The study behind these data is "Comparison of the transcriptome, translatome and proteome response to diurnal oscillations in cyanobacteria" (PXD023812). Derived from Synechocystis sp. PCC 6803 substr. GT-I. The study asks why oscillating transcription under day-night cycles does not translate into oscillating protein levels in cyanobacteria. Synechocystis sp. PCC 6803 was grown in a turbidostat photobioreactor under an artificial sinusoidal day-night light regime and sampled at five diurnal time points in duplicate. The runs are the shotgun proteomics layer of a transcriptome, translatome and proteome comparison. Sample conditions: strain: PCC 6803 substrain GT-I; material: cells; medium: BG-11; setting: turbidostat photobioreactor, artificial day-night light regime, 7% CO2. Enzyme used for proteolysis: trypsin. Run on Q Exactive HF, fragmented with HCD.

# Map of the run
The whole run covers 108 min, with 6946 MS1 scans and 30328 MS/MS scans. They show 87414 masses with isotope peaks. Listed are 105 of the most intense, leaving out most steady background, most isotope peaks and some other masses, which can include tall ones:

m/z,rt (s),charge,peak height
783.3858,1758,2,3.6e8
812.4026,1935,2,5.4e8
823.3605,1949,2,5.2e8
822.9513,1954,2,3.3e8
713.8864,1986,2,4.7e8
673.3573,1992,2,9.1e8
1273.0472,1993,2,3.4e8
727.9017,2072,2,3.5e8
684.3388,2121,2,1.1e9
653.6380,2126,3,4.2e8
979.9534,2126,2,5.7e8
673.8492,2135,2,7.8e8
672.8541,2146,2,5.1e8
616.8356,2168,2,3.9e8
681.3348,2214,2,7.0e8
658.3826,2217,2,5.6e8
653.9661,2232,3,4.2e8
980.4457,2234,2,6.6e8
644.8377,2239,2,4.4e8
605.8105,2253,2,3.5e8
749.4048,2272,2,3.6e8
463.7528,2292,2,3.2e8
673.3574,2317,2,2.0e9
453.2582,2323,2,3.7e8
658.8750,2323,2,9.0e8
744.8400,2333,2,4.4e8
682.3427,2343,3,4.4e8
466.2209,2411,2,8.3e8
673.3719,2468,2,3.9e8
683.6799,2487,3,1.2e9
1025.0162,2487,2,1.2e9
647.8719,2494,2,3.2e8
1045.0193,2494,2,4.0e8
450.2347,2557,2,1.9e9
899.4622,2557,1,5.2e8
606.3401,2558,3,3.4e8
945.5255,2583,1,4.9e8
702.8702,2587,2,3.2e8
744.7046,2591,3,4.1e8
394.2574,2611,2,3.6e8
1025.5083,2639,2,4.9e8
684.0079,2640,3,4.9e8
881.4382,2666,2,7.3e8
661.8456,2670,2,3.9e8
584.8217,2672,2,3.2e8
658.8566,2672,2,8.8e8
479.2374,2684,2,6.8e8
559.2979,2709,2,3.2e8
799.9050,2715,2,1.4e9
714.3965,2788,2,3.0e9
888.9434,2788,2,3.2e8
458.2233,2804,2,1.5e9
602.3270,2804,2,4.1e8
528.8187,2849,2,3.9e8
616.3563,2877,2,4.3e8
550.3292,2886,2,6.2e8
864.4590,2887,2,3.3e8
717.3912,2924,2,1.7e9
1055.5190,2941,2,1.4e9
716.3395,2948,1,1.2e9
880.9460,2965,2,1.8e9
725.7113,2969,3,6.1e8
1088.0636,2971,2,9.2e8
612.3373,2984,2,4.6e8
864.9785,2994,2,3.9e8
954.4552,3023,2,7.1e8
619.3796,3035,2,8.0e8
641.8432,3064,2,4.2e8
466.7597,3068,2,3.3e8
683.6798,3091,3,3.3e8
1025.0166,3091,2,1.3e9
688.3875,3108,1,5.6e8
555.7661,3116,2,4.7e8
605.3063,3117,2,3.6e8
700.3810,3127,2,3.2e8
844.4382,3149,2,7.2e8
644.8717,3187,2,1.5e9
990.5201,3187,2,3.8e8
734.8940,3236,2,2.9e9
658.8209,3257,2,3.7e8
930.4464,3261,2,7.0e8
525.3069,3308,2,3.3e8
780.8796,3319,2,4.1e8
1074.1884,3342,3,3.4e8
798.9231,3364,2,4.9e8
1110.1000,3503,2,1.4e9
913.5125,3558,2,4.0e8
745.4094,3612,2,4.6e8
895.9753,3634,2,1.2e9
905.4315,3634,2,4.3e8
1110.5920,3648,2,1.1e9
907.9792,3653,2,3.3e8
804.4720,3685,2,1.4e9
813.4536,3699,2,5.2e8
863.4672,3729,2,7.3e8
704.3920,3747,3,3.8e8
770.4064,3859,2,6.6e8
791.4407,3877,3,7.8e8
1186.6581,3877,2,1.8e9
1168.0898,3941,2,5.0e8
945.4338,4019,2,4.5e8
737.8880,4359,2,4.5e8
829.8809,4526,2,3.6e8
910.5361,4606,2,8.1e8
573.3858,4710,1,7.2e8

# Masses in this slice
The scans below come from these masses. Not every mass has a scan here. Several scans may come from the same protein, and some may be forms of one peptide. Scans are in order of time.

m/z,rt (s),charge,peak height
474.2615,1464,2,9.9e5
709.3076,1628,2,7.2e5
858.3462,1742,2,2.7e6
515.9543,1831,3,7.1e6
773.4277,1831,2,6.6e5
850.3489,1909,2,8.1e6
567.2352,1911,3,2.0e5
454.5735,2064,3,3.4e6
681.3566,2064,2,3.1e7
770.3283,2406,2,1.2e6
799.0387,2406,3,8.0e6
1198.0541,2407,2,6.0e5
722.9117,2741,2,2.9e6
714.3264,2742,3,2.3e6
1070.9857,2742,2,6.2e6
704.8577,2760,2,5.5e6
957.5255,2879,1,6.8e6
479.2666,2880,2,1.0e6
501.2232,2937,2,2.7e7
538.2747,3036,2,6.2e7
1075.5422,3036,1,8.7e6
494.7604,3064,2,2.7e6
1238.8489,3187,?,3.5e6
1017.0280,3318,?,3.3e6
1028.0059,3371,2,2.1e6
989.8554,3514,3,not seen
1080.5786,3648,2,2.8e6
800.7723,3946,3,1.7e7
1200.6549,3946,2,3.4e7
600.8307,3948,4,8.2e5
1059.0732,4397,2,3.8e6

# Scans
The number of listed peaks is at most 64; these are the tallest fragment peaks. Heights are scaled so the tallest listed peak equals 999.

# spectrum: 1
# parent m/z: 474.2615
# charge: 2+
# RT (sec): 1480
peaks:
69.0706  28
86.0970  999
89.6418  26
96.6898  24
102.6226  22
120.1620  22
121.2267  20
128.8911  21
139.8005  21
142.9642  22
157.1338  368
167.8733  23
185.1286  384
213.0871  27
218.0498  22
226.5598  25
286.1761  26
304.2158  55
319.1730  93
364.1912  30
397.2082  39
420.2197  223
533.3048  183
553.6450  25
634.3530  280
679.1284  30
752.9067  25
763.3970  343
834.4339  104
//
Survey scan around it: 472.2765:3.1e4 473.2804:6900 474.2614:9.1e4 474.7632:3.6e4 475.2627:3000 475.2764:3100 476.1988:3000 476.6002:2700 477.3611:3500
Peak labels: 319.17 = y3 +GSR | 420.22 = y4 +T | 533.30 = y5 +L | 634.35 = y6 +T | 763.40 = y7 +E | 834.43 = y8 +A | 185.13 = b2 +IA | 397.21 = b4-H2O | 157.13 = a2 | 286.18 = a3 | 86.10 = immonium L/I
Assignment: IAETLTGSR (very high)
From: Allophycocyanin alpha chain (apcA, Q01951)

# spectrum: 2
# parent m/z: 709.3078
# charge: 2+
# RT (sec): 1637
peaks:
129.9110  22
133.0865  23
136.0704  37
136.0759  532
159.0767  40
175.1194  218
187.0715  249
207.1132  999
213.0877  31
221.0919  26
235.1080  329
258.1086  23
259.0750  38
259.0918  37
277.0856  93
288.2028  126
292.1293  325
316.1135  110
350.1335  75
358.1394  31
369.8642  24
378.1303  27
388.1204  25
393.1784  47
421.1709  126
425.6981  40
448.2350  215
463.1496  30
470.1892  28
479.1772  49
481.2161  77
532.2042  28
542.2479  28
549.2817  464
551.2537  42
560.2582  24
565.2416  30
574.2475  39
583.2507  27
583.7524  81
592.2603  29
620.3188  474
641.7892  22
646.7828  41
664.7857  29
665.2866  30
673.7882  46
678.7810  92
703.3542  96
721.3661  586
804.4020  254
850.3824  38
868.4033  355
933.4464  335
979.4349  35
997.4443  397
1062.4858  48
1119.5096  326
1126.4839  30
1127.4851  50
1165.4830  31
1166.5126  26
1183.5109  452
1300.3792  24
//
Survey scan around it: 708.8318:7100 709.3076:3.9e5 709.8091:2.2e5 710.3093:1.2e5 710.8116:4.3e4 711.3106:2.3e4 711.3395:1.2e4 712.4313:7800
Peak labels: 175.12 = y1 +R | 288.20 = y2 +L | 448.24 = y3 +C(+57.02) | 549.28 = y4 +T | 620.32 = y5 +A | 721.37 = y6 +T | 868.40 = y7 +M(+15.99) | 997.44 = y8 +E | 1126.48 = y9 +E | 1183.51 = y10 +G | 592.26 = y10 2+ | 673.79 = y11 2+ +Y | 235.11 = b2 +AY | 292.13 = b3 +G | 421.17 = b4 +E | 703.35 = y6-H2O | 804.40 = y7-CH4SO | 850.38 = y7-H2O | 425.70 = y7-H2O 2+ | 933.45 = y8-CH4SO | 979.43 = y8-H2O | 1062.49 = y9-CH4SO | 1119.51 = y10-CH4SO | 560.26 = y10-CH4SO 2+ | 583.25 = y10-H2O 2+ | 641.79 = y11-CH4SO 2+ | 664.79 = y11-H2O 2+ | 532.20 = b5-H2O | 207.11 = a2 | 393.18 = a4 | 159.08 = internal GE-CO | 187.07 = internal GE | 221.09 = internal YG | 259.08 = internal EM(+15.99)-H2O | 259.09 = internal EE | 277.09 = internal EM(+15.99) | 316.11 = internal GEE | 350.13 = internal YGE | 378.13 = internal EM(+15.99)T | 463.15 = internal GEEM(+15.99) | 479.18 = internal YGEE | 136.08 = immonium Y | 665.29 = y11-H2O 2+ isotope
Assignment: AYGEEM(+15.99)TATC(+57.02)LR (very high)
From: Allophycocyanin alpha chain (apcA, Q01951)

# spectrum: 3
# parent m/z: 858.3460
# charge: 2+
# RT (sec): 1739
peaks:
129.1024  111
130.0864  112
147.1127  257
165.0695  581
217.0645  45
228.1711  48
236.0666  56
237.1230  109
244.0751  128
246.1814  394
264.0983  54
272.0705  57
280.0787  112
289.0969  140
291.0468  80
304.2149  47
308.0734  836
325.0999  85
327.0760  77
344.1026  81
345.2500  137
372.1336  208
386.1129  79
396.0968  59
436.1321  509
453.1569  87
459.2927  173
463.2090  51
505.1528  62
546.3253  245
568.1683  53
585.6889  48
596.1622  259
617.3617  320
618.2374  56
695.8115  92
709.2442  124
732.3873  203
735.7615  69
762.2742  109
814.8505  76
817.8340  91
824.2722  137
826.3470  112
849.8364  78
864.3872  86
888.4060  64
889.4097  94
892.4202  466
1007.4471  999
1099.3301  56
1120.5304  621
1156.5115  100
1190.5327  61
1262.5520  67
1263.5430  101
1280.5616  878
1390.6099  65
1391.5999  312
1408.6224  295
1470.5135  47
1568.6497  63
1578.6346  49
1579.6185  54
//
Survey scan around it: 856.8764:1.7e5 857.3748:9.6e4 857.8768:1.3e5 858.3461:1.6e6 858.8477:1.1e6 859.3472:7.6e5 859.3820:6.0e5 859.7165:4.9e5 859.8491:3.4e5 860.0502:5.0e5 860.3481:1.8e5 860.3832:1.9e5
Peak labels: 147.11 = y1 +K | 246.18 = y2 +V | 345.25 = y3 +V | 459.29 = y4 +N | 546.33 = y5 +S | 617.36 = y6 +A | 732.39 = y7 +D | 892.42 = y8 +C(+57.02) | 1007.45 = y9 +D | 1120.53 = y10 +L | 1280.56 = y11 +C(+57.02) | 1408.62 = y12 +Q | 1568.65 = y13 +C(+57.02) | 308.07 = b2 +M(+15.99)C(+57.02) | 436.13 = b3 +Q | 596.16 = b4 +C(+57.02) | 709.24 = b5 +L | 824.27 = b6 +D | 1099.33 = b8 +C(+57.02)D | 1470.51 = b12 | 129.10 = y1-H2O | 130.09 = y1-NH3 | 228.17 = y2-H2O | 1262.55 = y11-H2O | 1263.54 = y11-NH3 | 1390.61 = y12-H2O | 1391.60 = y12-NH3 | 695.81 = y12-H2O 2+ | 244.08 = b2-CH4SO | 372.13 = b3-CH4SO | 280.08 = a2 | 568.17 = a4 | 826.35 = precursor-CH4SO 2+ | 849.84 = precursor-NH3 2+ | 289.10 = internal C(+57.02)Q
Assignment: M(+15.99)C(+57.02)QC(+57.02)LDC(+57.02)DASNVVK (very high)
From: Proline--tRNA ligase (proS, P73942)

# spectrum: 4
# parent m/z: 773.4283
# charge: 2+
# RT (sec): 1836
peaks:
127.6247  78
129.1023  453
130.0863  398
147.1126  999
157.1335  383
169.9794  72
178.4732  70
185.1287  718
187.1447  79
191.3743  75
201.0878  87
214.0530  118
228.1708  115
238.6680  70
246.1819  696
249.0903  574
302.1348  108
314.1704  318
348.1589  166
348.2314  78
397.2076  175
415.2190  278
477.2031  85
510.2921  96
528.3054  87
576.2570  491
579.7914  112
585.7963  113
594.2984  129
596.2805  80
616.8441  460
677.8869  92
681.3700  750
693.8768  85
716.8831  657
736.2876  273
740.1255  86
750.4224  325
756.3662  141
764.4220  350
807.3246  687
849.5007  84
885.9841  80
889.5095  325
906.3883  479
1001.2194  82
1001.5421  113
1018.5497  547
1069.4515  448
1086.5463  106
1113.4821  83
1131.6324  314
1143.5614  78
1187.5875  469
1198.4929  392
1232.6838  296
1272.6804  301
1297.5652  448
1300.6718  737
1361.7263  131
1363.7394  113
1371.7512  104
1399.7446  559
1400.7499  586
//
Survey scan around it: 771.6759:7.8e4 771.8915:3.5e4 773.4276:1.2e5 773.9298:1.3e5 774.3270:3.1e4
Compared with scan 1, this peptide measures about 598.33 Da heavier. The peaks in common include scan 1's b2. Moved by the same mass: scan 1's y4 to 1018.55 (y9 here), y5 to 1131.63 (y10 here), y6 to 1232.68 (y11 here), y7 to 1361.73 (y12 here).
Peak labels: 147.11 = y1 +K | 246.18 = y2 +V | 889.51 = y8 | 1018.55 = y9 +T(+27.99) | 1131.63 = y10 +L | 1232.68 = y11 +T | 616.84 = y11 2+ | 1361.73 = y12 +E | 681.37 = y12 2+ | 716.88 = y13 2+ +A | 185.13 = b2 +IA | 314.17 = b3 +E | 415.22 = b4 +T | 528.31 = b5 +L | 1086.55 = b10 | 1187.59 = b11 +T | 594.30 = b11 2+ | 1300.67 = b12 +I | 1399.74 = b13 +V | 129.10 = y1-H2O | 130.09 = y1-NH3 | 228.17 = y2-H2O | 397.21 = b4-H2O | 510.29 = b5-H2O | 157.13 = a2 | 1272.68 = a12 | 1371.75 = a13 | 764.42 = precursor-H2O 2+ | 201.09 = internal AE | 302.13 = internal AET | 1400.75 = b13 isotope
Assignment: IAETLT(+27.99)GSRETIVK (high)
From: Allophycocyanin alpha chain (apcA, Q01951)

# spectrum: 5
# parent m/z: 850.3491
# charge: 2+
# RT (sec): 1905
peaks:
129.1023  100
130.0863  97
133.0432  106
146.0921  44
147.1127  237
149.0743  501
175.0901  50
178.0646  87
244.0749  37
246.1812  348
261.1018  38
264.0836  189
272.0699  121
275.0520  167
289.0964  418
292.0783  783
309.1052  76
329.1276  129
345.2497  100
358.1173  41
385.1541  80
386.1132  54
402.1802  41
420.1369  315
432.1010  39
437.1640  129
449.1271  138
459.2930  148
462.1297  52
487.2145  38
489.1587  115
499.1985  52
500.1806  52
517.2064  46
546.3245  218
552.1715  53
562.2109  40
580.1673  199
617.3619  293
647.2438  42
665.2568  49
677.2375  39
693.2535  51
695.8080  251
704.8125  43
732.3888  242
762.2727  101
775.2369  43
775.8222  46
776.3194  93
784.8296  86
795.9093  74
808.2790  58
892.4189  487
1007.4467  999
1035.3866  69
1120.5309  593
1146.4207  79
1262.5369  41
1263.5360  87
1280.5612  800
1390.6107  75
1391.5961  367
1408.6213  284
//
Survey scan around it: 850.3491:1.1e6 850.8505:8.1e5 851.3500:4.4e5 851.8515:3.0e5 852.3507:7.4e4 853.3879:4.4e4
Relative to scan 3, this peptide measures about 15.99 Da lighter. The peaks in common include that scan's y5, y6, y7, y8, y9, y10, y11 and y12. Moved by the same mass: that scan's b2 to 292.08, b3 to 420.14, b4 to 580.17, b5 to 693.25, b6 to 808.28.
Peak labels: 147.11 = y1 +K | 246.18 = y2 +V | 345.25 = y3 +V | 459.29 = y4 +N | 546.32 = y5 +S | 617.36 = y6 +A | 732.39 = y7 +D | 892.42 = y8 +C(+57.02) | 1007.45 = y9 +D | 1120.53 = y10 +L | 1280.56 = y11 +C(+57.02) | 1408.62 = y12 +Q | 704.81 = y12 2+ | 784.83 = y13 2+ +C(+57.02) | 292.08 = b2 +MC(+57.02) | 420.14 = b3 +Q | 580.17 = b4 +C(+57.02) | 693.25 = b5 +L | 808.28 = b6 +D | 129.10 = y1-H2O | 130.09 = y1-NH3 | 1263.54 = y11-NH3 | 1390.61 = y12-H2O | 1391.60 = y12-NH3 | 695.81 = y12-H2O 2+ | 775.82 = y13-H2O 2+ | 776.32 = y13-NH3 2+ | 264.08 = a2 | 552.17 = a4 | 665.26 = a5 | 261.10 = internal C(+57.02)Q-CO | 289.10 = internal C(+57.02)Q | 402.18 = internal QC(+57.02)L | 449.13 = internal C(+57.02)QC(+57.02) | 462.13 = internal DC(+57.02)DA | 517.21 = internal QC(+57.02)LD | 562.21 = internal C(+57.02)QC(+57.02)L | 133.04 = immonium C(cam)
Assignment: MC(+57.02)QC(+57.02)LDC(+57.02)DASNVVK (very high)
From: Proline--tRNA ligase (proS, P73942)

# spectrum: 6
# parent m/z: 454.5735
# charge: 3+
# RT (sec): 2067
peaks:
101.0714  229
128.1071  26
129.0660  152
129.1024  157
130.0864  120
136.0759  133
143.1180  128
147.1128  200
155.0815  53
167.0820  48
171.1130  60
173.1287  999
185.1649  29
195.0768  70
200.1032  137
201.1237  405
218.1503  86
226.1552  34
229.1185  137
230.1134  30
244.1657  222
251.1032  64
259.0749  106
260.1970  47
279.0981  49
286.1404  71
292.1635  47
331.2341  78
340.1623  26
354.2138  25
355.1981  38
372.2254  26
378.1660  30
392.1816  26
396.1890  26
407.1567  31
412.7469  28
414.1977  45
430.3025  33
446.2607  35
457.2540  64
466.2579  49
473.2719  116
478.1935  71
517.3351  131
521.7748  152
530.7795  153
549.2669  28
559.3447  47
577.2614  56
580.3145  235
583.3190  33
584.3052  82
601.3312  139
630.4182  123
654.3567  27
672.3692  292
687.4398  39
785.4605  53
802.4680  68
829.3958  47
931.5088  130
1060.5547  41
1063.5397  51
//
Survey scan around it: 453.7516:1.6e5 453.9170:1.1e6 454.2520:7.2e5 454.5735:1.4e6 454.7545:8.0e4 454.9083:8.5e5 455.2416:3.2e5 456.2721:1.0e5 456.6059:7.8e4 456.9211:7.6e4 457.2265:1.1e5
Peak labels: 147.11 = y1 +K | 244.17 = y2 +P | 372.23 = y3 +Q | 473.27 = y4 +T | 601.33 = y5 +Q | 672.37 = y6 +A | 1063.54 = y9 +DYL | 129.07 = b2 +GA | 200.10 = b3 +A | 414.20 = b5 +VD | 577.26 = b6 +Y | 129.10 = y1-H2O | 130.09 = y1-NH3 | 226.16 = y2-H2O | 354.21 = y3-H2O | 355.20 = y3-NH3 | 583.32 = y5-H2O | 584.31 = y5-NH3 | 292.16 = y5-H2O 2+ | 654.36 = y6-H2O | 396.19 = b5-H2O | 101.07 = a2 | 549.27 = a6 | 286.14 = internal AVD | 378.17 = internal VDY | 392.18 = internal DYL | 136.08 = immonium Y
Assignment: GAAVDYLAQTQPK (very high)
From: Probable 2-phosphosulfolactate phosphatase (comB, P73849)
Probably mixed in: SLVEEDKLDLAK [z=3] - 201.12 = b2 | 218.15 = y2 | 331.23 = y3 | 446.26 = y4 | 559.34 = y5 | 687.44 = y6 | 802.47 = y7 | 931.51 = y8 | 1060.55 = y9

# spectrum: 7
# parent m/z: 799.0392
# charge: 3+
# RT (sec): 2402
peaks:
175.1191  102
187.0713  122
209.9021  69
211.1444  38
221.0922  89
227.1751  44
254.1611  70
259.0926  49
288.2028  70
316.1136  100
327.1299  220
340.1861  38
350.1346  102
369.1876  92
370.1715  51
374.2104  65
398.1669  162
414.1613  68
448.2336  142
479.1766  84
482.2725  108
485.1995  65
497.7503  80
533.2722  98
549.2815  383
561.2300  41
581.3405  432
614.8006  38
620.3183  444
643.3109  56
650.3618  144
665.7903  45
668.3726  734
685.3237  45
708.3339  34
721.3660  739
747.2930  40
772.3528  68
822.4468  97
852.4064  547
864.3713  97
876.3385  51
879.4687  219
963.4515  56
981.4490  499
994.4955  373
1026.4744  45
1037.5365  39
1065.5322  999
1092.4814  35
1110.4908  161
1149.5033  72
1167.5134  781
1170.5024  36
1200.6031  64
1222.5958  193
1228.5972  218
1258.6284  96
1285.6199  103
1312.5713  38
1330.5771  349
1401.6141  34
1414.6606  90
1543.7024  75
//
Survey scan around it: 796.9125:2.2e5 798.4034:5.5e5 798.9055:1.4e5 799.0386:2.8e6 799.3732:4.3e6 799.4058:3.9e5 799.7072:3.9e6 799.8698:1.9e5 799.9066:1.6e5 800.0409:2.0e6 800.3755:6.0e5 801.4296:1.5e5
Relative to scan 2, the neutral mass is about 977.49 Da heavier. The peaks in common include scan 2's y1, y2, y3, y4, y5 and y6.
Peak labels: 175.12 = y1 +R | 288.20 = y2 +L | 448.23 = y3 +C(+57.02) | 549.28 = y4 +T | 620.32 = y5 +A | 721.37 = y6 +T | 852.41 = y7 +M | 981.45 = y8 +E | 1110.49 = y9 +E | 1167.51 = y10 +G | 1330.58 = y11 +Y | 665.79 = y11 2+ | 1401.61 = y12 +A | 864.37 = y16 2+ | 254.16 = b2 +RP | 369.19 = b3 +D | 482.27 = b4 +I | 581.34 = b5 +V | 668.37 = b6 +S | 822.45 = b8 +PG | 879.47 = b9 +G | 994.50 = b10 +N(+0.98) | 497.75 = b10 2+ | 1065.53 = b11 +A | 533.27 = b11 2+ | 1228.60 = b12 +Y | 614.80 = b12 2+ | 1285.62 = b13 +G | 643.31 = b13 2+ | 1414.66 = b14 +E | 1543.70 = b15 +E | 772.35 = b15 2+ | 1092.48 = y9-H2O | 1149.50 = y10-H2O | 1312.57 = y11-H2O | 650.36 = b6-H2O | 374.21 = b7-H2O 2+ | 1037.54 = a11 | 1200.60 = a12 | 187.07 = internal N(+0.98)A | 221.09 = internal YG | 259.09 = internal EE | 316.11 = internal GEE | 327.13 = internal PGGN(+0.98) | 350.13 = internal N(+0.98)AY | 398.17 = internal PGGN(+0.98)A | 479.18 = internal YGEE | 561.23 = internal PGGN(+0.98)AY
Assignment: RPDIVSPGGN(+0.98)AYGEEMTATC(+57.02)LR (very high)
From: Allophycocyanin alpha chain (apcA, Q01951)

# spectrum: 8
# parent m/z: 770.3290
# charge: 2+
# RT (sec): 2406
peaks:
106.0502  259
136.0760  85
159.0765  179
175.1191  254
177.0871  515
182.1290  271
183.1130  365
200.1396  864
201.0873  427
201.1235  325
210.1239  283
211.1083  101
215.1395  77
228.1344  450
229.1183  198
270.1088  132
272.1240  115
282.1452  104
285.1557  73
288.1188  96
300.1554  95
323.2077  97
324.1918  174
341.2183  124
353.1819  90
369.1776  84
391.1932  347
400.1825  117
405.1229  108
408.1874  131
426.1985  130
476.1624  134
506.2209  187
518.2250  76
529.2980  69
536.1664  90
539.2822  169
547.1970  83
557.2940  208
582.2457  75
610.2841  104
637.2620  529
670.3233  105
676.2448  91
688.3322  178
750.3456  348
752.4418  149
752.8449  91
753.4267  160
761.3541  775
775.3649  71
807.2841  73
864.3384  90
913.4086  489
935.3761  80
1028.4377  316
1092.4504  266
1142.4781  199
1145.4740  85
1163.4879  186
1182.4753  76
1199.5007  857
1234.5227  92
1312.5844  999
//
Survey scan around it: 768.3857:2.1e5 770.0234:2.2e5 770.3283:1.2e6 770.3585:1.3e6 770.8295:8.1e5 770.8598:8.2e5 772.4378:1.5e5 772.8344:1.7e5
Peak labels: 106.05 = y1 +S | 177.09 = y2 +A | 229.12 = b2 +EV | 300.16 = b3 +A | 557.29 = b6 +SGL | 688.33 = b7 +M | 775.36 = b8 +S | 1092.45 = b11 +SDD | 1163.49 = b12 +A | 1234.52 = b13 +A | 159.08 = y2-H2O | 288.12 = y3-H2O | 211.11 = b2-H2O | 282.15 = b3-H2O | 369.18 = b4-H2O | 426.20 = b5-H2O | 539.28 = b6-H2O | 670.32 = b7-H2O | 1145.47 = b12-H2O | 201.12 = a2 | 529.30 = a6 | 272.12 = internal AAE | 405.12 = internal SSDD
Assignment: EVASGLMSSDDAAEAS (very high)
From: Allophycocyanin alpha chain (apcA, Q01951)

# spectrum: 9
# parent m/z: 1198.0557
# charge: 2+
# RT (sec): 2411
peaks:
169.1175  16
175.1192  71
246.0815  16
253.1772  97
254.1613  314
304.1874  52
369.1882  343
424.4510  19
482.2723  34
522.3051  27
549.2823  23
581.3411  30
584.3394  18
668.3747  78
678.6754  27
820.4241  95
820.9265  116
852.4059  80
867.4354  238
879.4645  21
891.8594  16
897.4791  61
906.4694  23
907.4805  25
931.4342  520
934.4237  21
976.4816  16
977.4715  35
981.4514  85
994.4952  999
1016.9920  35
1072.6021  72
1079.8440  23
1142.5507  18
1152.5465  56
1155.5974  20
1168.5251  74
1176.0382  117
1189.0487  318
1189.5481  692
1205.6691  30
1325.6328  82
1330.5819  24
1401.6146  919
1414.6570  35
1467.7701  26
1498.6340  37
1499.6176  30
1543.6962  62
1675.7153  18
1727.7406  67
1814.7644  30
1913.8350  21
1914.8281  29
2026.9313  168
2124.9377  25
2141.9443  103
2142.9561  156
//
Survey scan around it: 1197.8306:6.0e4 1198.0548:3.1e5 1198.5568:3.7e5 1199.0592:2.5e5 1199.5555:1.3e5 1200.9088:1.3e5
Same neutral mass as scan 7, at another charge and at about the same time. The peaks in common include scan 7's b14, b15, y1, y4, y7, y8, y11 and y12.
Peak labels: 175.12 = y1 +R | 549.28 = y4 +TC(+57.02)L | 852.41 = y7 +MTA | 981.45 = y8 +E | 1330.58 = y11 +YGE | 1401.61 = y12 +A | 1727.74 = y16 | 1814.76 = y17 +S | 1913.84 = y18 +V | 2026.93 = y19 +I | 2141.94 = y20 +D | 254.16 = b2 +RP | 369.19 = b3 +D | 482.27 = b4 +I | 581.34 = b5 +V | 668.37 = b6 +S | 879.46 = b9 +PGG | 994.50 = b10 +N(+0.98) | 1414.66 = b14 | 1543.70 = b15 +E | 1498.63 = y13-H2O | 1499.62 = y13-NH3 | 2124.94 = y20-NH3 | 976.48 = b10-H2O | 977.47 = b10-NH3 | 1189.05 = precursor-H2O 2+ | 1189.55 = precursor-NH3 2+ | 1914.83 = y18 isotope | 2142.96 = y20 isotope
Assignment: RPDIVSPGGN(+0.98)AYGEEMTATC(+57.02)LR (very high)
From: Allophycocyanin alpha chain (apcA, Q01951)

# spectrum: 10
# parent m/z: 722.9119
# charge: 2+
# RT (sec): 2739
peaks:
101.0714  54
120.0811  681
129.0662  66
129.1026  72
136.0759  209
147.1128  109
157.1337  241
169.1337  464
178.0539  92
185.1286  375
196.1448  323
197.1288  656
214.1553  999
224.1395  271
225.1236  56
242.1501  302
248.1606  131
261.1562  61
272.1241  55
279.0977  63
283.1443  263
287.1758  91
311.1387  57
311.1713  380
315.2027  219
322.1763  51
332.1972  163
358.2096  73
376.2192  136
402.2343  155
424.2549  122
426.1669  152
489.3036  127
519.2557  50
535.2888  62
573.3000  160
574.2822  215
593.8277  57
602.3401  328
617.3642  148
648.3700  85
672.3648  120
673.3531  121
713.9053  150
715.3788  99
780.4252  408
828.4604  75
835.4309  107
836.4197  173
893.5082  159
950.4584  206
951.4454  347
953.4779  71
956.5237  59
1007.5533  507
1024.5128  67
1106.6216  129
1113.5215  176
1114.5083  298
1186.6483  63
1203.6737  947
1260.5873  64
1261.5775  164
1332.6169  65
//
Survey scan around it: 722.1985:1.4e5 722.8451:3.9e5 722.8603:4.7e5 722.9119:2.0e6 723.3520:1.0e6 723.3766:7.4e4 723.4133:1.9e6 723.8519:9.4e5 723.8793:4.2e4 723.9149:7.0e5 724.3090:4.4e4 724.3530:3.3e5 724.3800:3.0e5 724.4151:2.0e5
Peak labels: 147.11 = y1 +K | 248.16 = y2 +T | 376.22 = y3 +Q | 489.30 = y4 +I | 617.36 = y5 +Q | 780.43 = y6 +Y | 893.51 = y7 +L | 1007.55 = y8 +N | 1106.62 = y9 +V | 1203.67 = y10 +P | 602.34 = y10 2+ | 242.15 = b2 +QL | 828.46 = b7 | 956.52 = b8 +Q | 129.10 = y1-H2O | 358.21 = y3-H2O | 1186.65 = y10-NH3 | 593.83 = y10-NH3 2+ | 224.14 = b2-H2O | 225.12 = b2-NH3 | 322.18 = b3-NH3 | 535.29 = b5-NH3 | 648.37 = b6-NH3 | 101.07 = a1 | 214.16 = a2 | 713.91 = precursor-H2O 2+ | 169.13 = internal PV-CO | 197.13 = internal PV | 311.17 = internal PVN | 424.25 = internal LPVN | 519.26 = internal NLYQ | 715.38 = internal PVNLYQ | 136.08 = immonium Y
Assignment: QLPVNLYQIQTK (very high)
From: Proline--tRNA ligase (proS, P73942)

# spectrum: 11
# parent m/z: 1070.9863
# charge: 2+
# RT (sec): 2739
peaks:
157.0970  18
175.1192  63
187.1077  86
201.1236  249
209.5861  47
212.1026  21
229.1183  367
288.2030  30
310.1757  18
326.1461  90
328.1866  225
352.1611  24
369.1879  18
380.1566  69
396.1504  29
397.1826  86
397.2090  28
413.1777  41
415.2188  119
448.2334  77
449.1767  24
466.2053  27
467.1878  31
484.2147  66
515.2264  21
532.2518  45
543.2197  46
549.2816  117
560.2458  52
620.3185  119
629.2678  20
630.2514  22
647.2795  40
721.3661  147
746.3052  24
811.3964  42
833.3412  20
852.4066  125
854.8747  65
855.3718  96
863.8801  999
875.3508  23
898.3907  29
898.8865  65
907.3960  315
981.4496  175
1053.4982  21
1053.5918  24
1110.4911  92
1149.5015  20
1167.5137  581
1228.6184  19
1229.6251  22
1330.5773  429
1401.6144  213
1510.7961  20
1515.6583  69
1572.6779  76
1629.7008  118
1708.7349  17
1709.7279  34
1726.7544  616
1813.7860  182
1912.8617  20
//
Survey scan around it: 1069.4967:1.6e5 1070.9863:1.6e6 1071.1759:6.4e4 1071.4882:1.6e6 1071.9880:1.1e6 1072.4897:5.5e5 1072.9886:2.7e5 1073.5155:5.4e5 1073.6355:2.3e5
Compared with scan 7, the neutral mass is about 254.14 Da lighter. Recurring here: that scan's y5, y6, y7, y8, y9, y10, y11 and y12. Shifted by that mass: scan 7's b11 to 811.40 (b9 here).
Peak labels: 175.12 = y1 +R | 288.20 = y2 +L | 448.23 = y3 +C(+57.02) | 549.28 = y4 +T | 620.32 = y5 +A | 721.37 = y6 +T | 852.41 = y7 +M | 981.45 = y8 +E | 1110.49 = y9 +E | 1167.51 = y10 +G | 1330.58 = y11 +Y | 1401.61 = y12 +A | 1515.66 = y13 +N | 1572.68 = y14 +G | 1629.70 = y15 +G | 1726.75 = y16 +P | 863.88 = y16 2+ | 1813.79 = y17 +S | 907.40 = y17 2+ | 1912.86 = y18 +V | 229.12 = b2 +DI | 328.19 = b3 +V | 415.22 = b4 +S | 811.40 = b9 | 532.25 = y4-NH3 | 1149.50 = y10-H2O | 1708.73 = y16-H2O | 1709.73 = y16-NH3 | 854.87 = y16-H2O 2+ | 855.37 = y16-NH3 2+ | 898.39 = y17-H2O 2+ | 898.89 = y17-NH3 2+ | 310.18 = b3-H2O | 397.21 = b4-H2O | 201.12 = a2 | 187.11 = internal VS | 212.10 = internal PGG | 326.15 = internal PGGN | 397.18 = internal PGGNA | 560.25 = internal PGGNAY
Assignment: DIVSPGGNAYGEEMTATC(+57.02)LR (very high)
From: Allophycocyanin alpha chain (apcA, Q01951)

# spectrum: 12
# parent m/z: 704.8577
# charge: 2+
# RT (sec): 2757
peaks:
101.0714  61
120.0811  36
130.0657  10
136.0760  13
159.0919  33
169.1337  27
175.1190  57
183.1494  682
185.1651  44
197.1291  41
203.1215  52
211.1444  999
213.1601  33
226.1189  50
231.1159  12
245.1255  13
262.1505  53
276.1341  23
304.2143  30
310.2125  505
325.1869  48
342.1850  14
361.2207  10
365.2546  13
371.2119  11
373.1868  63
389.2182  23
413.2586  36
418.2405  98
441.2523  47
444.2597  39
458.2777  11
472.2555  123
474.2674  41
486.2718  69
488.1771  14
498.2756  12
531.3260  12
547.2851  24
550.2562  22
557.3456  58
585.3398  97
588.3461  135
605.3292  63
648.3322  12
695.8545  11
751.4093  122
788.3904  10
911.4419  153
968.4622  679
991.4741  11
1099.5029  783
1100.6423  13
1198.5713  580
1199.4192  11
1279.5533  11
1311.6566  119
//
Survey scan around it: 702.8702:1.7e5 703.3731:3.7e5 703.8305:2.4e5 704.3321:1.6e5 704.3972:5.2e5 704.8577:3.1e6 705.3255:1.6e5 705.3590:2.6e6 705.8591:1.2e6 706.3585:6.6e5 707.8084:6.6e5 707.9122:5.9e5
Peak labels: 175.12 = y1 +R | 262.15 = y2 +S | 361.22 = y3 +V | 418.24 = y4 +G | 531.33 = y5 +I | 588.35 = y6 +G | 751.41 = y7 +Y | 911.44 = y8 +C(+57.02) | 968.46 = y9 +G | 1099.50 = y10 +M | 550.26 = y10 2+ | 1198.57 = y11 +V | 1311.66 = y12 +L | 211.14 = b2 +PL | 310.21 = b3 +V | 441.25 = b4 +M | 498.28 = b5 +G | 991.47 = b9 | 245.13 = y2-NH3 | 183.15 = a2 | 413.26 = a4 | 695.85 = precursor-H2O 2+ | 185.17 = internal LV-CO | 203.12 = internal VM-CO | 213.16 = internal LV | 231.12 = internal VM | 136.08 = immonium Y
Assignment: PLVMGC(+57.02)YGIGVSR (very high)
From: Proline--tRNA ligase (proS, P73942)

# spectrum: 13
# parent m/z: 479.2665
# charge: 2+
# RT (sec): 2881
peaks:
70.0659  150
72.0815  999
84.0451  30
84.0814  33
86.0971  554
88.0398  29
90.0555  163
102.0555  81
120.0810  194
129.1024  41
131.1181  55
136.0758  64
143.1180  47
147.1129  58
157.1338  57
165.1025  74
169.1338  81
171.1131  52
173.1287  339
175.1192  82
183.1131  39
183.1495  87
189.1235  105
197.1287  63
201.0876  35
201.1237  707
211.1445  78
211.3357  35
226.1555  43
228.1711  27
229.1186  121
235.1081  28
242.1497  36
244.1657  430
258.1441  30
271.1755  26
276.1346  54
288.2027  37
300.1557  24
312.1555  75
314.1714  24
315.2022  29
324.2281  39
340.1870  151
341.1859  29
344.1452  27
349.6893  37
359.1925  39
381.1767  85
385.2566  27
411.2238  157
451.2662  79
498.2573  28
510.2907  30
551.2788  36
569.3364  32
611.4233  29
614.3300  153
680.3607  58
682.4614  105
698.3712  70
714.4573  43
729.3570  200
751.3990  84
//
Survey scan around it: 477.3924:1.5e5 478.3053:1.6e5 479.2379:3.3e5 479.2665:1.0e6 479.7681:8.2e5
Peak labels: 90.06 = y1 +A | 189.12 = y2 +V | 201.12 = b2 +SL | 258.14 = b3 +G | 359.19 = b4 +T | 569.34 = b6 +PI | 698.37 = b7 +E | 171.11 = y2-H2O | 242.15 = y3-H2O | 183.11 = b2-H2O | 341.19 = b4-H2O | 680.36 = b7-H2O | 751.40 = b8-H2O | 173.13 = a2 | 183.15 = internal PI-CO | 201.09 = internal EA | 211.14 = internal PI | 300.16 = internal EAV | 314.17 = internal IEA | 340.19 = internal PIE | 411.22 = internal PIEA | 510.29 = internal PIEAV | 70.07 = immonium P | 72.08 = immonium V | 84.05 = immonium E-H2O | 86.10 = immonium L/I | 102.06 = immonium E
Assignment: SLGTPIEAVA (very high)
From: Allophycocyanin alpha chain (apcA, Q01951)

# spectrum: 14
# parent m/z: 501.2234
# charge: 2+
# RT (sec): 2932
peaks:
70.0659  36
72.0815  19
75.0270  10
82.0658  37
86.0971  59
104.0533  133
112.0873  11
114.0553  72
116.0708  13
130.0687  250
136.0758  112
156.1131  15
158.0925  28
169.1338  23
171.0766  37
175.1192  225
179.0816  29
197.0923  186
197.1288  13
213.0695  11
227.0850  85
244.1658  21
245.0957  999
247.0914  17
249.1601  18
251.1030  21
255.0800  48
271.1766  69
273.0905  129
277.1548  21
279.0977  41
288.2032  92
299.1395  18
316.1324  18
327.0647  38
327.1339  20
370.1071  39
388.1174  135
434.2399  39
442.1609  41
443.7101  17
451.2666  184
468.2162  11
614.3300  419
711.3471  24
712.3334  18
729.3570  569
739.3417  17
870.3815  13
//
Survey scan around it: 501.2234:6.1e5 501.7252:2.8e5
Peak labels: 175.12 = y1 +R | 288.20 = y2 +L | 451.27 = y3 +Y | 614.33 = y4 +Y | 729.36 = y5 +D | 273.09 = b2 +(+26.02)-DM | 388.12 = b3 +D | 158.09 = y1-NH3 | 271.18 = y2-NH3 | 434.24 = y3-NH3 | 711.35 = y5-H2O | 712.33 = y5-NH3 | 255.08 = b2-H2O | 370.11 = b3-H2O | 114.06 = a1 | 245.10 = a2 | 249.16 = internal YL-CO | 251.10 = internal DY-CO | 277.15 = internal YL | 279.10 = internal DY | 299.14 = internal YY-CO | 327.13 = internal YY | 442.16 = internal DYY | 86.10 = immonium L/I | 104.05 = immonium M | 112.09 = immonium R-NH3 | 136.08 = immonium Y
Assignment: (+26.02)-DMDYYLR (low)
From: Allophycocyanin alpha chain (apcA, Q01951) (or a close relative), if the peptide is right

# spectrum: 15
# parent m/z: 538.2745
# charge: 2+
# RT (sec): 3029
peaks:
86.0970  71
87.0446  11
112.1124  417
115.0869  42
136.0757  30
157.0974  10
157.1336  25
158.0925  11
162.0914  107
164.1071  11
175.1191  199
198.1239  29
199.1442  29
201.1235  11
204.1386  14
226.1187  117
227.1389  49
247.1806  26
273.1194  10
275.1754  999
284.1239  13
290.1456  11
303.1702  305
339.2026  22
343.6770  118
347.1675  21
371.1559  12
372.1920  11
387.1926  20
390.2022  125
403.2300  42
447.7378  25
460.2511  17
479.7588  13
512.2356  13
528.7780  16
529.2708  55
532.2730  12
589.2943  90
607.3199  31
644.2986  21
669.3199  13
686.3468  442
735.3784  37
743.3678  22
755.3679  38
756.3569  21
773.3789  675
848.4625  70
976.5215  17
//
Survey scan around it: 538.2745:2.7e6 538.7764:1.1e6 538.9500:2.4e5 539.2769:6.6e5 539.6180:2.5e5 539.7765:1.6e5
Peak labels: 175.12 = y1 +R | 290.15 = y2 +D | 403.23 = y3 +L | 532.27 = y4 +E | 589.29 = y5 +G | 686.35 = y6 +P | 343.68 = y6 2+ | 773.38 = y7 +S | 387.19 = y7 2+ | 303.17 = b2 +(+26.02)-YL | 390.20 = b3 +S | 158.09 = y1-NH3 | 273.12 = y2-NH3 | 669.32 = y6-NH3 | 755.37 = y7-H2O | 756.36 = y7-NH3 | 372.19 = b3-H2O | 162.09 = a1 | 275.18 = a2 | 529.27 = precursor-H2O 2+ | 201.12 = internal LS | 284.12 = internal PGE | 371.16 = internal SPGE | 512.24 = internal PGELD | 86.10 = immonium L/I | 136.08 = immonium Y
Assignment: (+26.02)-YLSPGELDR (high)
From: Allophycocyanin alpha chain (apcA, Q01951)

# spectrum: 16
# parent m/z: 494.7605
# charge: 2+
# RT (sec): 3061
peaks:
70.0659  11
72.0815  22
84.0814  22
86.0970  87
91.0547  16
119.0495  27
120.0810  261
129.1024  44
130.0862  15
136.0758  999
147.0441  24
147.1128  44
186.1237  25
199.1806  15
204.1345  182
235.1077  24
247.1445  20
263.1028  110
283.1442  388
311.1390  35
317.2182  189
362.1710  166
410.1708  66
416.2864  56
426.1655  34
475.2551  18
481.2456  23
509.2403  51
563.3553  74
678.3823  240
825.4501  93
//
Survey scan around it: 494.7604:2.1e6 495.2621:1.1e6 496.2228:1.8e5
Peak labels: 147.11 = y1 +K | 204.13 = y2 +G | 317.22 = y3 +I | 416.29 = y4 +V | 563.36 = y5 +F | 678.38 = y6 +D | 825.45 = y7 +F | 311.14 = b2 +YF | 426.17 = b3 +D | 129.10 = y1-H2O | 130.09 = y1-NH3 | 186.12 = y2-H2O | 283.14 = a2 | 235.11 = internal FD-CO | 247.14 = internal FV | 263.10 = internal FD | 362.17 = internal DFV | 410.17 = internal FDF | 475.26 = internal DFVI | 509.24 = internal FDFV | 72.08 = immonium V | 84.08 = immonium K-NH3 | 86.10 = immonium L/I | 120.08 = immonium F | 136.08 = immonium Y
Assignment: YFDFVIGK (very high)
From: Allophycocyanin alpha chain (apcA, Q01951)

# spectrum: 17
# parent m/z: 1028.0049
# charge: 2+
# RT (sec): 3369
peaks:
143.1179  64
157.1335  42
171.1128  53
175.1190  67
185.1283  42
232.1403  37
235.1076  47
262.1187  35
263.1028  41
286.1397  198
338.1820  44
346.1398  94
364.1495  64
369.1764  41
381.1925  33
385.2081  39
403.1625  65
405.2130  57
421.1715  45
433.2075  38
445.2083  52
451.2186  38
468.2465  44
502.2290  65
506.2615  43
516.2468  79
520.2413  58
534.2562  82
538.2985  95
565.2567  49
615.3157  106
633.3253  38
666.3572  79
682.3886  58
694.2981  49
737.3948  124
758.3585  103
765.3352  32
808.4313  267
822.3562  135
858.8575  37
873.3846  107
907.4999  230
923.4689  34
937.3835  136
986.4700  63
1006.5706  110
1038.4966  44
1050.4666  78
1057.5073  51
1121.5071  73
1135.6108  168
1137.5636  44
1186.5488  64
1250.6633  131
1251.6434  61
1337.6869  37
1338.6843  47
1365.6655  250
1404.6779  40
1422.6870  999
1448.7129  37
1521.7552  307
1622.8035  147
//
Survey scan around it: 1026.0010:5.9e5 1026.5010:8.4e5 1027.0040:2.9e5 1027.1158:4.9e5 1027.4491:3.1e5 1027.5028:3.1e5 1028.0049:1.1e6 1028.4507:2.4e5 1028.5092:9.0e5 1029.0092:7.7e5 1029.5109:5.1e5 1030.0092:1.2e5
Peak labels: 175.12 = y1 +R | 338.18 = y2 +Y | 538.30 = y4 +SL | 666.36 = y5 +Q | 737.39 = y6 +A | 808.43 = y7 +A | 907.50 = y8 +V | 1006.57 = y9 +V | 1135.61 = y10 +E | 1365.67 = y12 +N(+0.98)D | 1422.69 = y13 +G | 1521.76 = y14 +V | 1622.80 = y15 +T | 171.11 = b2 +GI | 286.14 = b3 +D | 433.21 = b4 +F | 534.26 = b5 +T | 633.33 = b6 +V | 1404.68 = y13-H2O | 516.25 = b5-H2O | 615.32 = b6-H2O | 143.12 = a2 | 405.21 = a4 | 506.26 = a5 | 235.11 = internal DF-CO | 263.10 = internal DF | 346.14 = internal DFT-H2O | 364.15 = internal DFT
Assignment: GIDFTVGN(+0.98)DEVVAAQSLYR (high)
From: Probable 2-phosphosulfolactate phosphatase (comB, P73849)

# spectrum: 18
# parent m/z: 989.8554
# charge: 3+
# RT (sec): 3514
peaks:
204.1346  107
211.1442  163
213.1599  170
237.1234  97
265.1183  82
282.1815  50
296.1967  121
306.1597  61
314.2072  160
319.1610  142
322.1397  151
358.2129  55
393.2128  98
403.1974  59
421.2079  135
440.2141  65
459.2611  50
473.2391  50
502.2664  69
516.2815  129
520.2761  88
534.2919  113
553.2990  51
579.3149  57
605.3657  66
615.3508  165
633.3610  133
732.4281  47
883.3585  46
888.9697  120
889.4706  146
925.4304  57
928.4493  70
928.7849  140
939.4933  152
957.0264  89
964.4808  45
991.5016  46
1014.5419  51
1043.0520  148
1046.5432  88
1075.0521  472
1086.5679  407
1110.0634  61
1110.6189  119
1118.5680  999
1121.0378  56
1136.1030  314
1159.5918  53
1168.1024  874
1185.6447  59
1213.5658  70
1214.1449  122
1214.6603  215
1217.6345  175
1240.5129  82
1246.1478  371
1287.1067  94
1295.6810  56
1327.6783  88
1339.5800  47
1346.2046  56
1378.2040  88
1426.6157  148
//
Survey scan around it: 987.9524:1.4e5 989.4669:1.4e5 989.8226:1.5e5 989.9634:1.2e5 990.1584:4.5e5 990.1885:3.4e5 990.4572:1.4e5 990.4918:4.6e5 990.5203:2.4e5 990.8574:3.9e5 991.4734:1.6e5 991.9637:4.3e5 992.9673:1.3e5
Peak labels: 888.97 = y15 2+ | 939.49 = y16 2+ +T | 1046.54 = y18 2+ +DV | 1075.05 = y19 2+ +G | 1118.57 = y20 2+ +S | 1168.10 = y21 2+ +V | 1217.63 = y22 2+ +V | 1246.15 = y23 2+ +G | 1327.68 = y24 2+ +Y | 1378.20 = y25 2+ +T | 213.16 = b2 +LV | 314.21 = b3 +T | 534.29 = b5 +YG | 633.36 = b6 +V | 732.43 = b7 +V | 991.50 = b10 +SGD | 1014.54 = y18-CH4SO 2+ | 1043.05 = y19-CH4SO 2+ | 1086.57 = y20-CH4SO 2+ | 1110.06 = y20-NH3 2+ | 1136.10 = y21-CH4SO 2+ | 1159.59 = y21-NH3 2+ | 1185.64 = y22-CH4SO 2+ | 1214.14 = y23-CH4SO 2+ | 1295.68 = y24-CH4SO 2+ | 1346.20 = y25-CH4SO 2+ | 296.20 = b3-H2O | 459.26 = b4-H2O | 516.28 = b5-H2O | 615.35 = b6-H2O | 605.37 = a6 | 211.14 = internal PI | 237.12 = internal TY-CO | 265.12 = internal TY | 322.14 = internal TYG | 421.21 = internal VTYG | 889.47 = y15 2+ isotope
Assignment: LVTYGVVSGDVTPIEEIGLVGVREM(+15.99)YR (high)
From: Allophycocyanin alpha chain (apcA, Q01951)

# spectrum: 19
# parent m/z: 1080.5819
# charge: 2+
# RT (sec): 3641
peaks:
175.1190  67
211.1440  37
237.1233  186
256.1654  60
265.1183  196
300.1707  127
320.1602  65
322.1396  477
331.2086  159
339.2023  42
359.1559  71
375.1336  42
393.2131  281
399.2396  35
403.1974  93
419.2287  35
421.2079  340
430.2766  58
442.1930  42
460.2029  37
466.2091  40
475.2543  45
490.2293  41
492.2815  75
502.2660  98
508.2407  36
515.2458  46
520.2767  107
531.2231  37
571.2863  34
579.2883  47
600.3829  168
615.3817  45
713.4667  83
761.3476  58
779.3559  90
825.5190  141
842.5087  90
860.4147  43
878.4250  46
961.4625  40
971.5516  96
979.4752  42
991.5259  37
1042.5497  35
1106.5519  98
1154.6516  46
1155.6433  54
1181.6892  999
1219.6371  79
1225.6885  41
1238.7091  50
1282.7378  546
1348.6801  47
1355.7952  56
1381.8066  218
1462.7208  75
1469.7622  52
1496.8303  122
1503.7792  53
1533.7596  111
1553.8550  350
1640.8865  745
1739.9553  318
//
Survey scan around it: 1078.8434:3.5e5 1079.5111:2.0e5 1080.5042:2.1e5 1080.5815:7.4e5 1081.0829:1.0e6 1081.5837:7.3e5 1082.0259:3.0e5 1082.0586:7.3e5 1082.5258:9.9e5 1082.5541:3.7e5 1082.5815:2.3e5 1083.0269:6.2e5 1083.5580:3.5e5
Peak labels: 175.12 = y1 +R | 331.21 = y3 +GV | 430.28 = y4 +V | 600.38 = y6 +GL | 713.47 = y7 +I | 842.51 = y8 +E | 971.55 = y9 +E | 1181.69 = y11 +PI | 1282.74 = y12 +T | 1381.81 = y13 +V | 1496.83 = y14 +D | 1553.86 = y15 +G | 1640.89 = y16 +S | 1739.96 = y17 +V | 265.12 = b2 +TY | 322.14 = b3 +G | 421.21 = b4 +V | 520.28 = b5 +V | 779.36 = b8 +SGD | 878.43 = b9 +V | 979.48 = b10 +T | 403.20 = b4-H2O | 502.27 = b5-H2O | 761.35 = b8-H2O | 860.41 = b9-H2O | 961.46 = b10-H2O | 237.12 = a2 | 393.21 = a4 | 492.28 = a5 | 211.14 = internal PI | 256.17 = internal GVV | 320.16 = internal YGV | 359.16 = internal VSGD | 419.23 = internal YGVV
Assignment: TYGVVSGDVTPIEEIGLVGVR (very high)
From: Allophycocyanin alpha chain (apcA, Q01951)

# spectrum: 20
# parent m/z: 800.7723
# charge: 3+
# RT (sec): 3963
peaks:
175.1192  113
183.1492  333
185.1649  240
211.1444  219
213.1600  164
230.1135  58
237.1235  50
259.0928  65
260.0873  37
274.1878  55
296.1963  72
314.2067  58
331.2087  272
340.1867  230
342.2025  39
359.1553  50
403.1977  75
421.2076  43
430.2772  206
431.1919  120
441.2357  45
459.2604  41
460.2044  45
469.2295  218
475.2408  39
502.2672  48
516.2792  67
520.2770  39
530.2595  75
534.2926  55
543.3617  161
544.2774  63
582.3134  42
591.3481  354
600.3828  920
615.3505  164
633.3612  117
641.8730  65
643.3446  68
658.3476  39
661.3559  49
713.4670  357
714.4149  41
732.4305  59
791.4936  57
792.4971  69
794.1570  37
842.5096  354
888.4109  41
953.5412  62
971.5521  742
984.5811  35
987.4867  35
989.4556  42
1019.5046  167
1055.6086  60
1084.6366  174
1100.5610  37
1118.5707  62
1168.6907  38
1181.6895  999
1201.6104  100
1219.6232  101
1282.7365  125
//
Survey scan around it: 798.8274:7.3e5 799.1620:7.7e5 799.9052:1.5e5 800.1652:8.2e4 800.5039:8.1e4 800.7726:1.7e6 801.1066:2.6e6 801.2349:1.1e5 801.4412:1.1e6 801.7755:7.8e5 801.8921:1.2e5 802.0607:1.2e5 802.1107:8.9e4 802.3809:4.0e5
Against scan 19, this peptide measures about 240.15 Da heavier. Shared peaks include scan 19's y3, y4, y6, y7, y8, y9, y11 and y12. Moved by the same mass: that scan's b8 to 1019.50 (b10 here), b9 to 1118.57 (b11 here), b10 to 1219.62 (b12 here).
Peak labels: 175.12 = y1 +R | 274.19 = y2 +V | 331.21 = y3 +G | 430.28 = y4 +V | 543.36 = y5 +L | 600.38 = y6 +G | 713.47 = y7 +I | 842.51 = y8 +E | 971.55 = y9 +E | 1084.64 = y10 +I | 1181.69 = y11 +P | 591.35 = y11 2+ | 1282.74 = y12 +T | 641.87 = y12 2+ | 213.16 = b2 +LV | 314.21 = b3 +T | 534.29 = b5 +YG | 633.36 = b6 +V | 732.43 = b7 +V | 1019.50 = b10 +S(+27.99)GD | 1118.57 = b11 +V | 1219.62 = b12 +T | 953.54 = y9-H2O | 296.20 = b3-H2O | 459.26 = b4-H2O | 516.28 = b5-H2O | 615.35 = b6-H2O | 714.41 = b7-H2O | 1100.56 = b11-H2O | 1201.61 = b12-H2O | 185.16 = a2 | 183.15 = internal PI-CO | 211.14 = internal PI | 259.09 = internal EE | 340.19 = internal PIE | 421.21 = internal VTYG | 441.24 = internal TPIE | 469.23 = internal PIEE | 582.31 = internal PIEEI
Assignment: LVTYGVVS(+27.99)GDVTPIEEIGLVGVR (high)
From: Allophycocyanin alpha chain (apcA, Q01951)

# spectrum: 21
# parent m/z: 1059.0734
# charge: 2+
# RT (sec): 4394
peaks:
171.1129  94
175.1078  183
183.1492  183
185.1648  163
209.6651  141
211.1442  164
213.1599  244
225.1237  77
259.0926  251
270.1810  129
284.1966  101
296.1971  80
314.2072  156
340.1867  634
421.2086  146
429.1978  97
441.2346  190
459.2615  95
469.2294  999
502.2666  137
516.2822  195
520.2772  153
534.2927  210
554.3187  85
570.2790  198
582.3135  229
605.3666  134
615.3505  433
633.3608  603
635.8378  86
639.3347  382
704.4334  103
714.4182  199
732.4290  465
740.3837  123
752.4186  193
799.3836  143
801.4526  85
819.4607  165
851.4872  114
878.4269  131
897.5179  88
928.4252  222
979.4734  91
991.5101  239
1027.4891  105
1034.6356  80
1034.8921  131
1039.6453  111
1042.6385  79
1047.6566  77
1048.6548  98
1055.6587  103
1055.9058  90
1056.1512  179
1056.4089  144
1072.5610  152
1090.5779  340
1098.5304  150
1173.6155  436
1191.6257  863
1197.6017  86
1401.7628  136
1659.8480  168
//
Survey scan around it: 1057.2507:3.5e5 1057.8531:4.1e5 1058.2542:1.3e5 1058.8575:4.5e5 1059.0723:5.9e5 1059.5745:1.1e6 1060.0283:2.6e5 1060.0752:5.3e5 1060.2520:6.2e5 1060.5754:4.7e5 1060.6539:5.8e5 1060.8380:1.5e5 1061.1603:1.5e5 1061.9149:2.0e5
Against scan 20, this peptide measures about 283.16 Da lighter. Recurring here: that scan's b2, b3, b5, b6 and b7.
Peak labels: 175.11 = y2 +VG | 213.16 = b2 +LV | 314.21 = b3 +T | 534.29 = b5 +YG | 633.36 = b6 +V | 732.43 = b7 +V | 819.46 = b8 +S | 991.51 = b10 +GD | 1090.58 = b11 +V | 1191.63 = b12 +T | 1401.76 = b14 +PI | 1659.85 = b16 +EE | 270.18 = y3-H2O | 296.20 = b3-H2O | 459.26 = b4-H2O | 516.28 = b5-H2O | 615.35 = b6-H2O | 714.42 = b7-H2O | 801.45 = b8-H2O | 1072.56 = b11-H2O | 1173.62 = b12-H2O | 185.16 = a2 | 605.37 = a6 | 704.43 = a7 | 171.11 = internal IG | 183.15 = internal PI-CO | 211.14 = internal PI | 259.09 = internal EE | 284.20 = internal IGL | 340.19 = internal PIE | 421.21 = internal VTYG | 429.20 = internal EEIG | 441.23 = internal TPIE | 469.23 = internal PIEE | 582.31 = internal PIEEI | 639.33 = internal PIEEIG
Assignment: LVTYGVVSGDVTPIEEIGLVG (very high)
From: Allophycocyanin alpha chain (apcA, Q01951)

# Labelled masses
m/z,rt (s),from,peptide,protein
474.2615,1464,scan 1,IAETLTGSR,apcA
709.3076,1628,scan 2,AYGEEM(+15.99)TATC(+57.02)LR,apcA
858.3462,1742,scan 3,M(+15.99)C(+57.02)QC(+57.02)LDC(+57.02)DASNVVK,proS
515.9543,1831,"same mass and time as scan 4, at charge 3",IAETLT(+27.99)GSRETIVK,apcA
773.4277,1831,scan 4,IAETLT(+27.99)GSRETIVK,apcA
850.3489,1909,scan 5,MC(+57.02)QC(+57.02)LDC(+57.02)DASNVVK,proS
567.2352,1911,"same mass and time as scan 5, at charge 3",MC(+57.02)QC(+57.02)LDC(+57.02)DASNVVK,proS
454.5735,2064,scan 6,GAAVDYLAQTQPK,comB
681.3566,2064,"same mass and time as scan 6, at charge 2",GAAVDYLAQTQPK,comB
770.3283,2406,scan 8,EVASGLMSSDDAAEAS,apcA
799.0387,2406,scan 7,RPDIVSPGGN(+0.98)AYGEEMTATC(+57.02)LR,apcA
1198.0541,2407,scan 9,RPDIVSPGGN(+0.98)AYGEEMTATC(+57.02)LR,apcA
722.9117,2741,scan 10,QLPVNLYQIQTK,proS
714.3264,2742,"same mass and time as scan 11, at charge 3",DIVSPGGNAYGEEMTATC(+57.02)LR,apcA
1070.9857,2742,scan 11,DIVSPGGNAYGEEMTATC(+57.02)LR,apcA
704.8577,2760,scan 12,PLVMGC(+57.02)YGIGVSR,proS
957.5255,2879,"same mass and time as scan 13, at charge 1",SLGTPIEAVA,apcA
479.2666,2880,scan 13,SLGTPIEAVA,apcA
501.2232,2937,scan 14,(+26.02)-DMDYYLR (only a guess),"apcA (or a close relative), if the peptide is right"
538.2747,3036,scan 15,(+26.02)-YLSPGELDR,apcA
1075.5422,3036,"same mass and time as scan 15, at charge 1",(+26.02)-YLSPGELDR,apcA
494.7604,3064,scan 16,YFDFVIGK,apcA
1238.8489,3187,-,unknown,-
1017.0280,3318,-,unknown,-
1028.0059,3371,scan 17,GIDFTVGN(+0.98)DEVVAAQSLYR,comB
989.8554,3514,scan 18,LVTYGVVSGDVTPIEEIGLVGVREM(+15.99)YR,apcA
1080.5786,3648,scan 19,TYGVVSGDVTPIEEIGLVGVR,apcA
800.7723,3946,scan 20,LVTYGVVS(+27.99)GDVTPIEEIGLVGVR,apcA
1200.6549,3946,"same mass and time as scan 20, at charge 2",LVTYGVVS(+27.99)GDVTPIEEIGLVGVR,apcA
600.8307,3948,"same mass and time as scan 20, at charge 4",LVTYGVVS(+27.99)GDVTPIEEIGLVGVR,apcA
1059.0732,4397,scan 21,LVTYGVVSGDVTPIEEIGLVG,apcA

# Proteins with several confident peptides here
- Scans 1, 2, 4, 7, 8, 9, 11, 13, 15, 16, 18, 19, 20 and 21: 13 peptides of Allophycocyanin alpha chain (apcA, Q01951). These scans cover residues 17-25, 39-52, 62-83, 91-127, 135-150 and 152-159 of its 161 residues. Scan 14 may belong here too.
- Scans 3, 5, 10 and 12: 3 peptides of Proline--tRNA ligase (proS, P73942). These scans cover residues 130-141, 268-281 and 466-478 of its 603 residues.
- Scans 6 and 17: 2 peptides of Probable 2-phosphosulfolactate phosphatase (comB, P73849). These scans cover residues 127-139 and 171-189 of its 241 residues.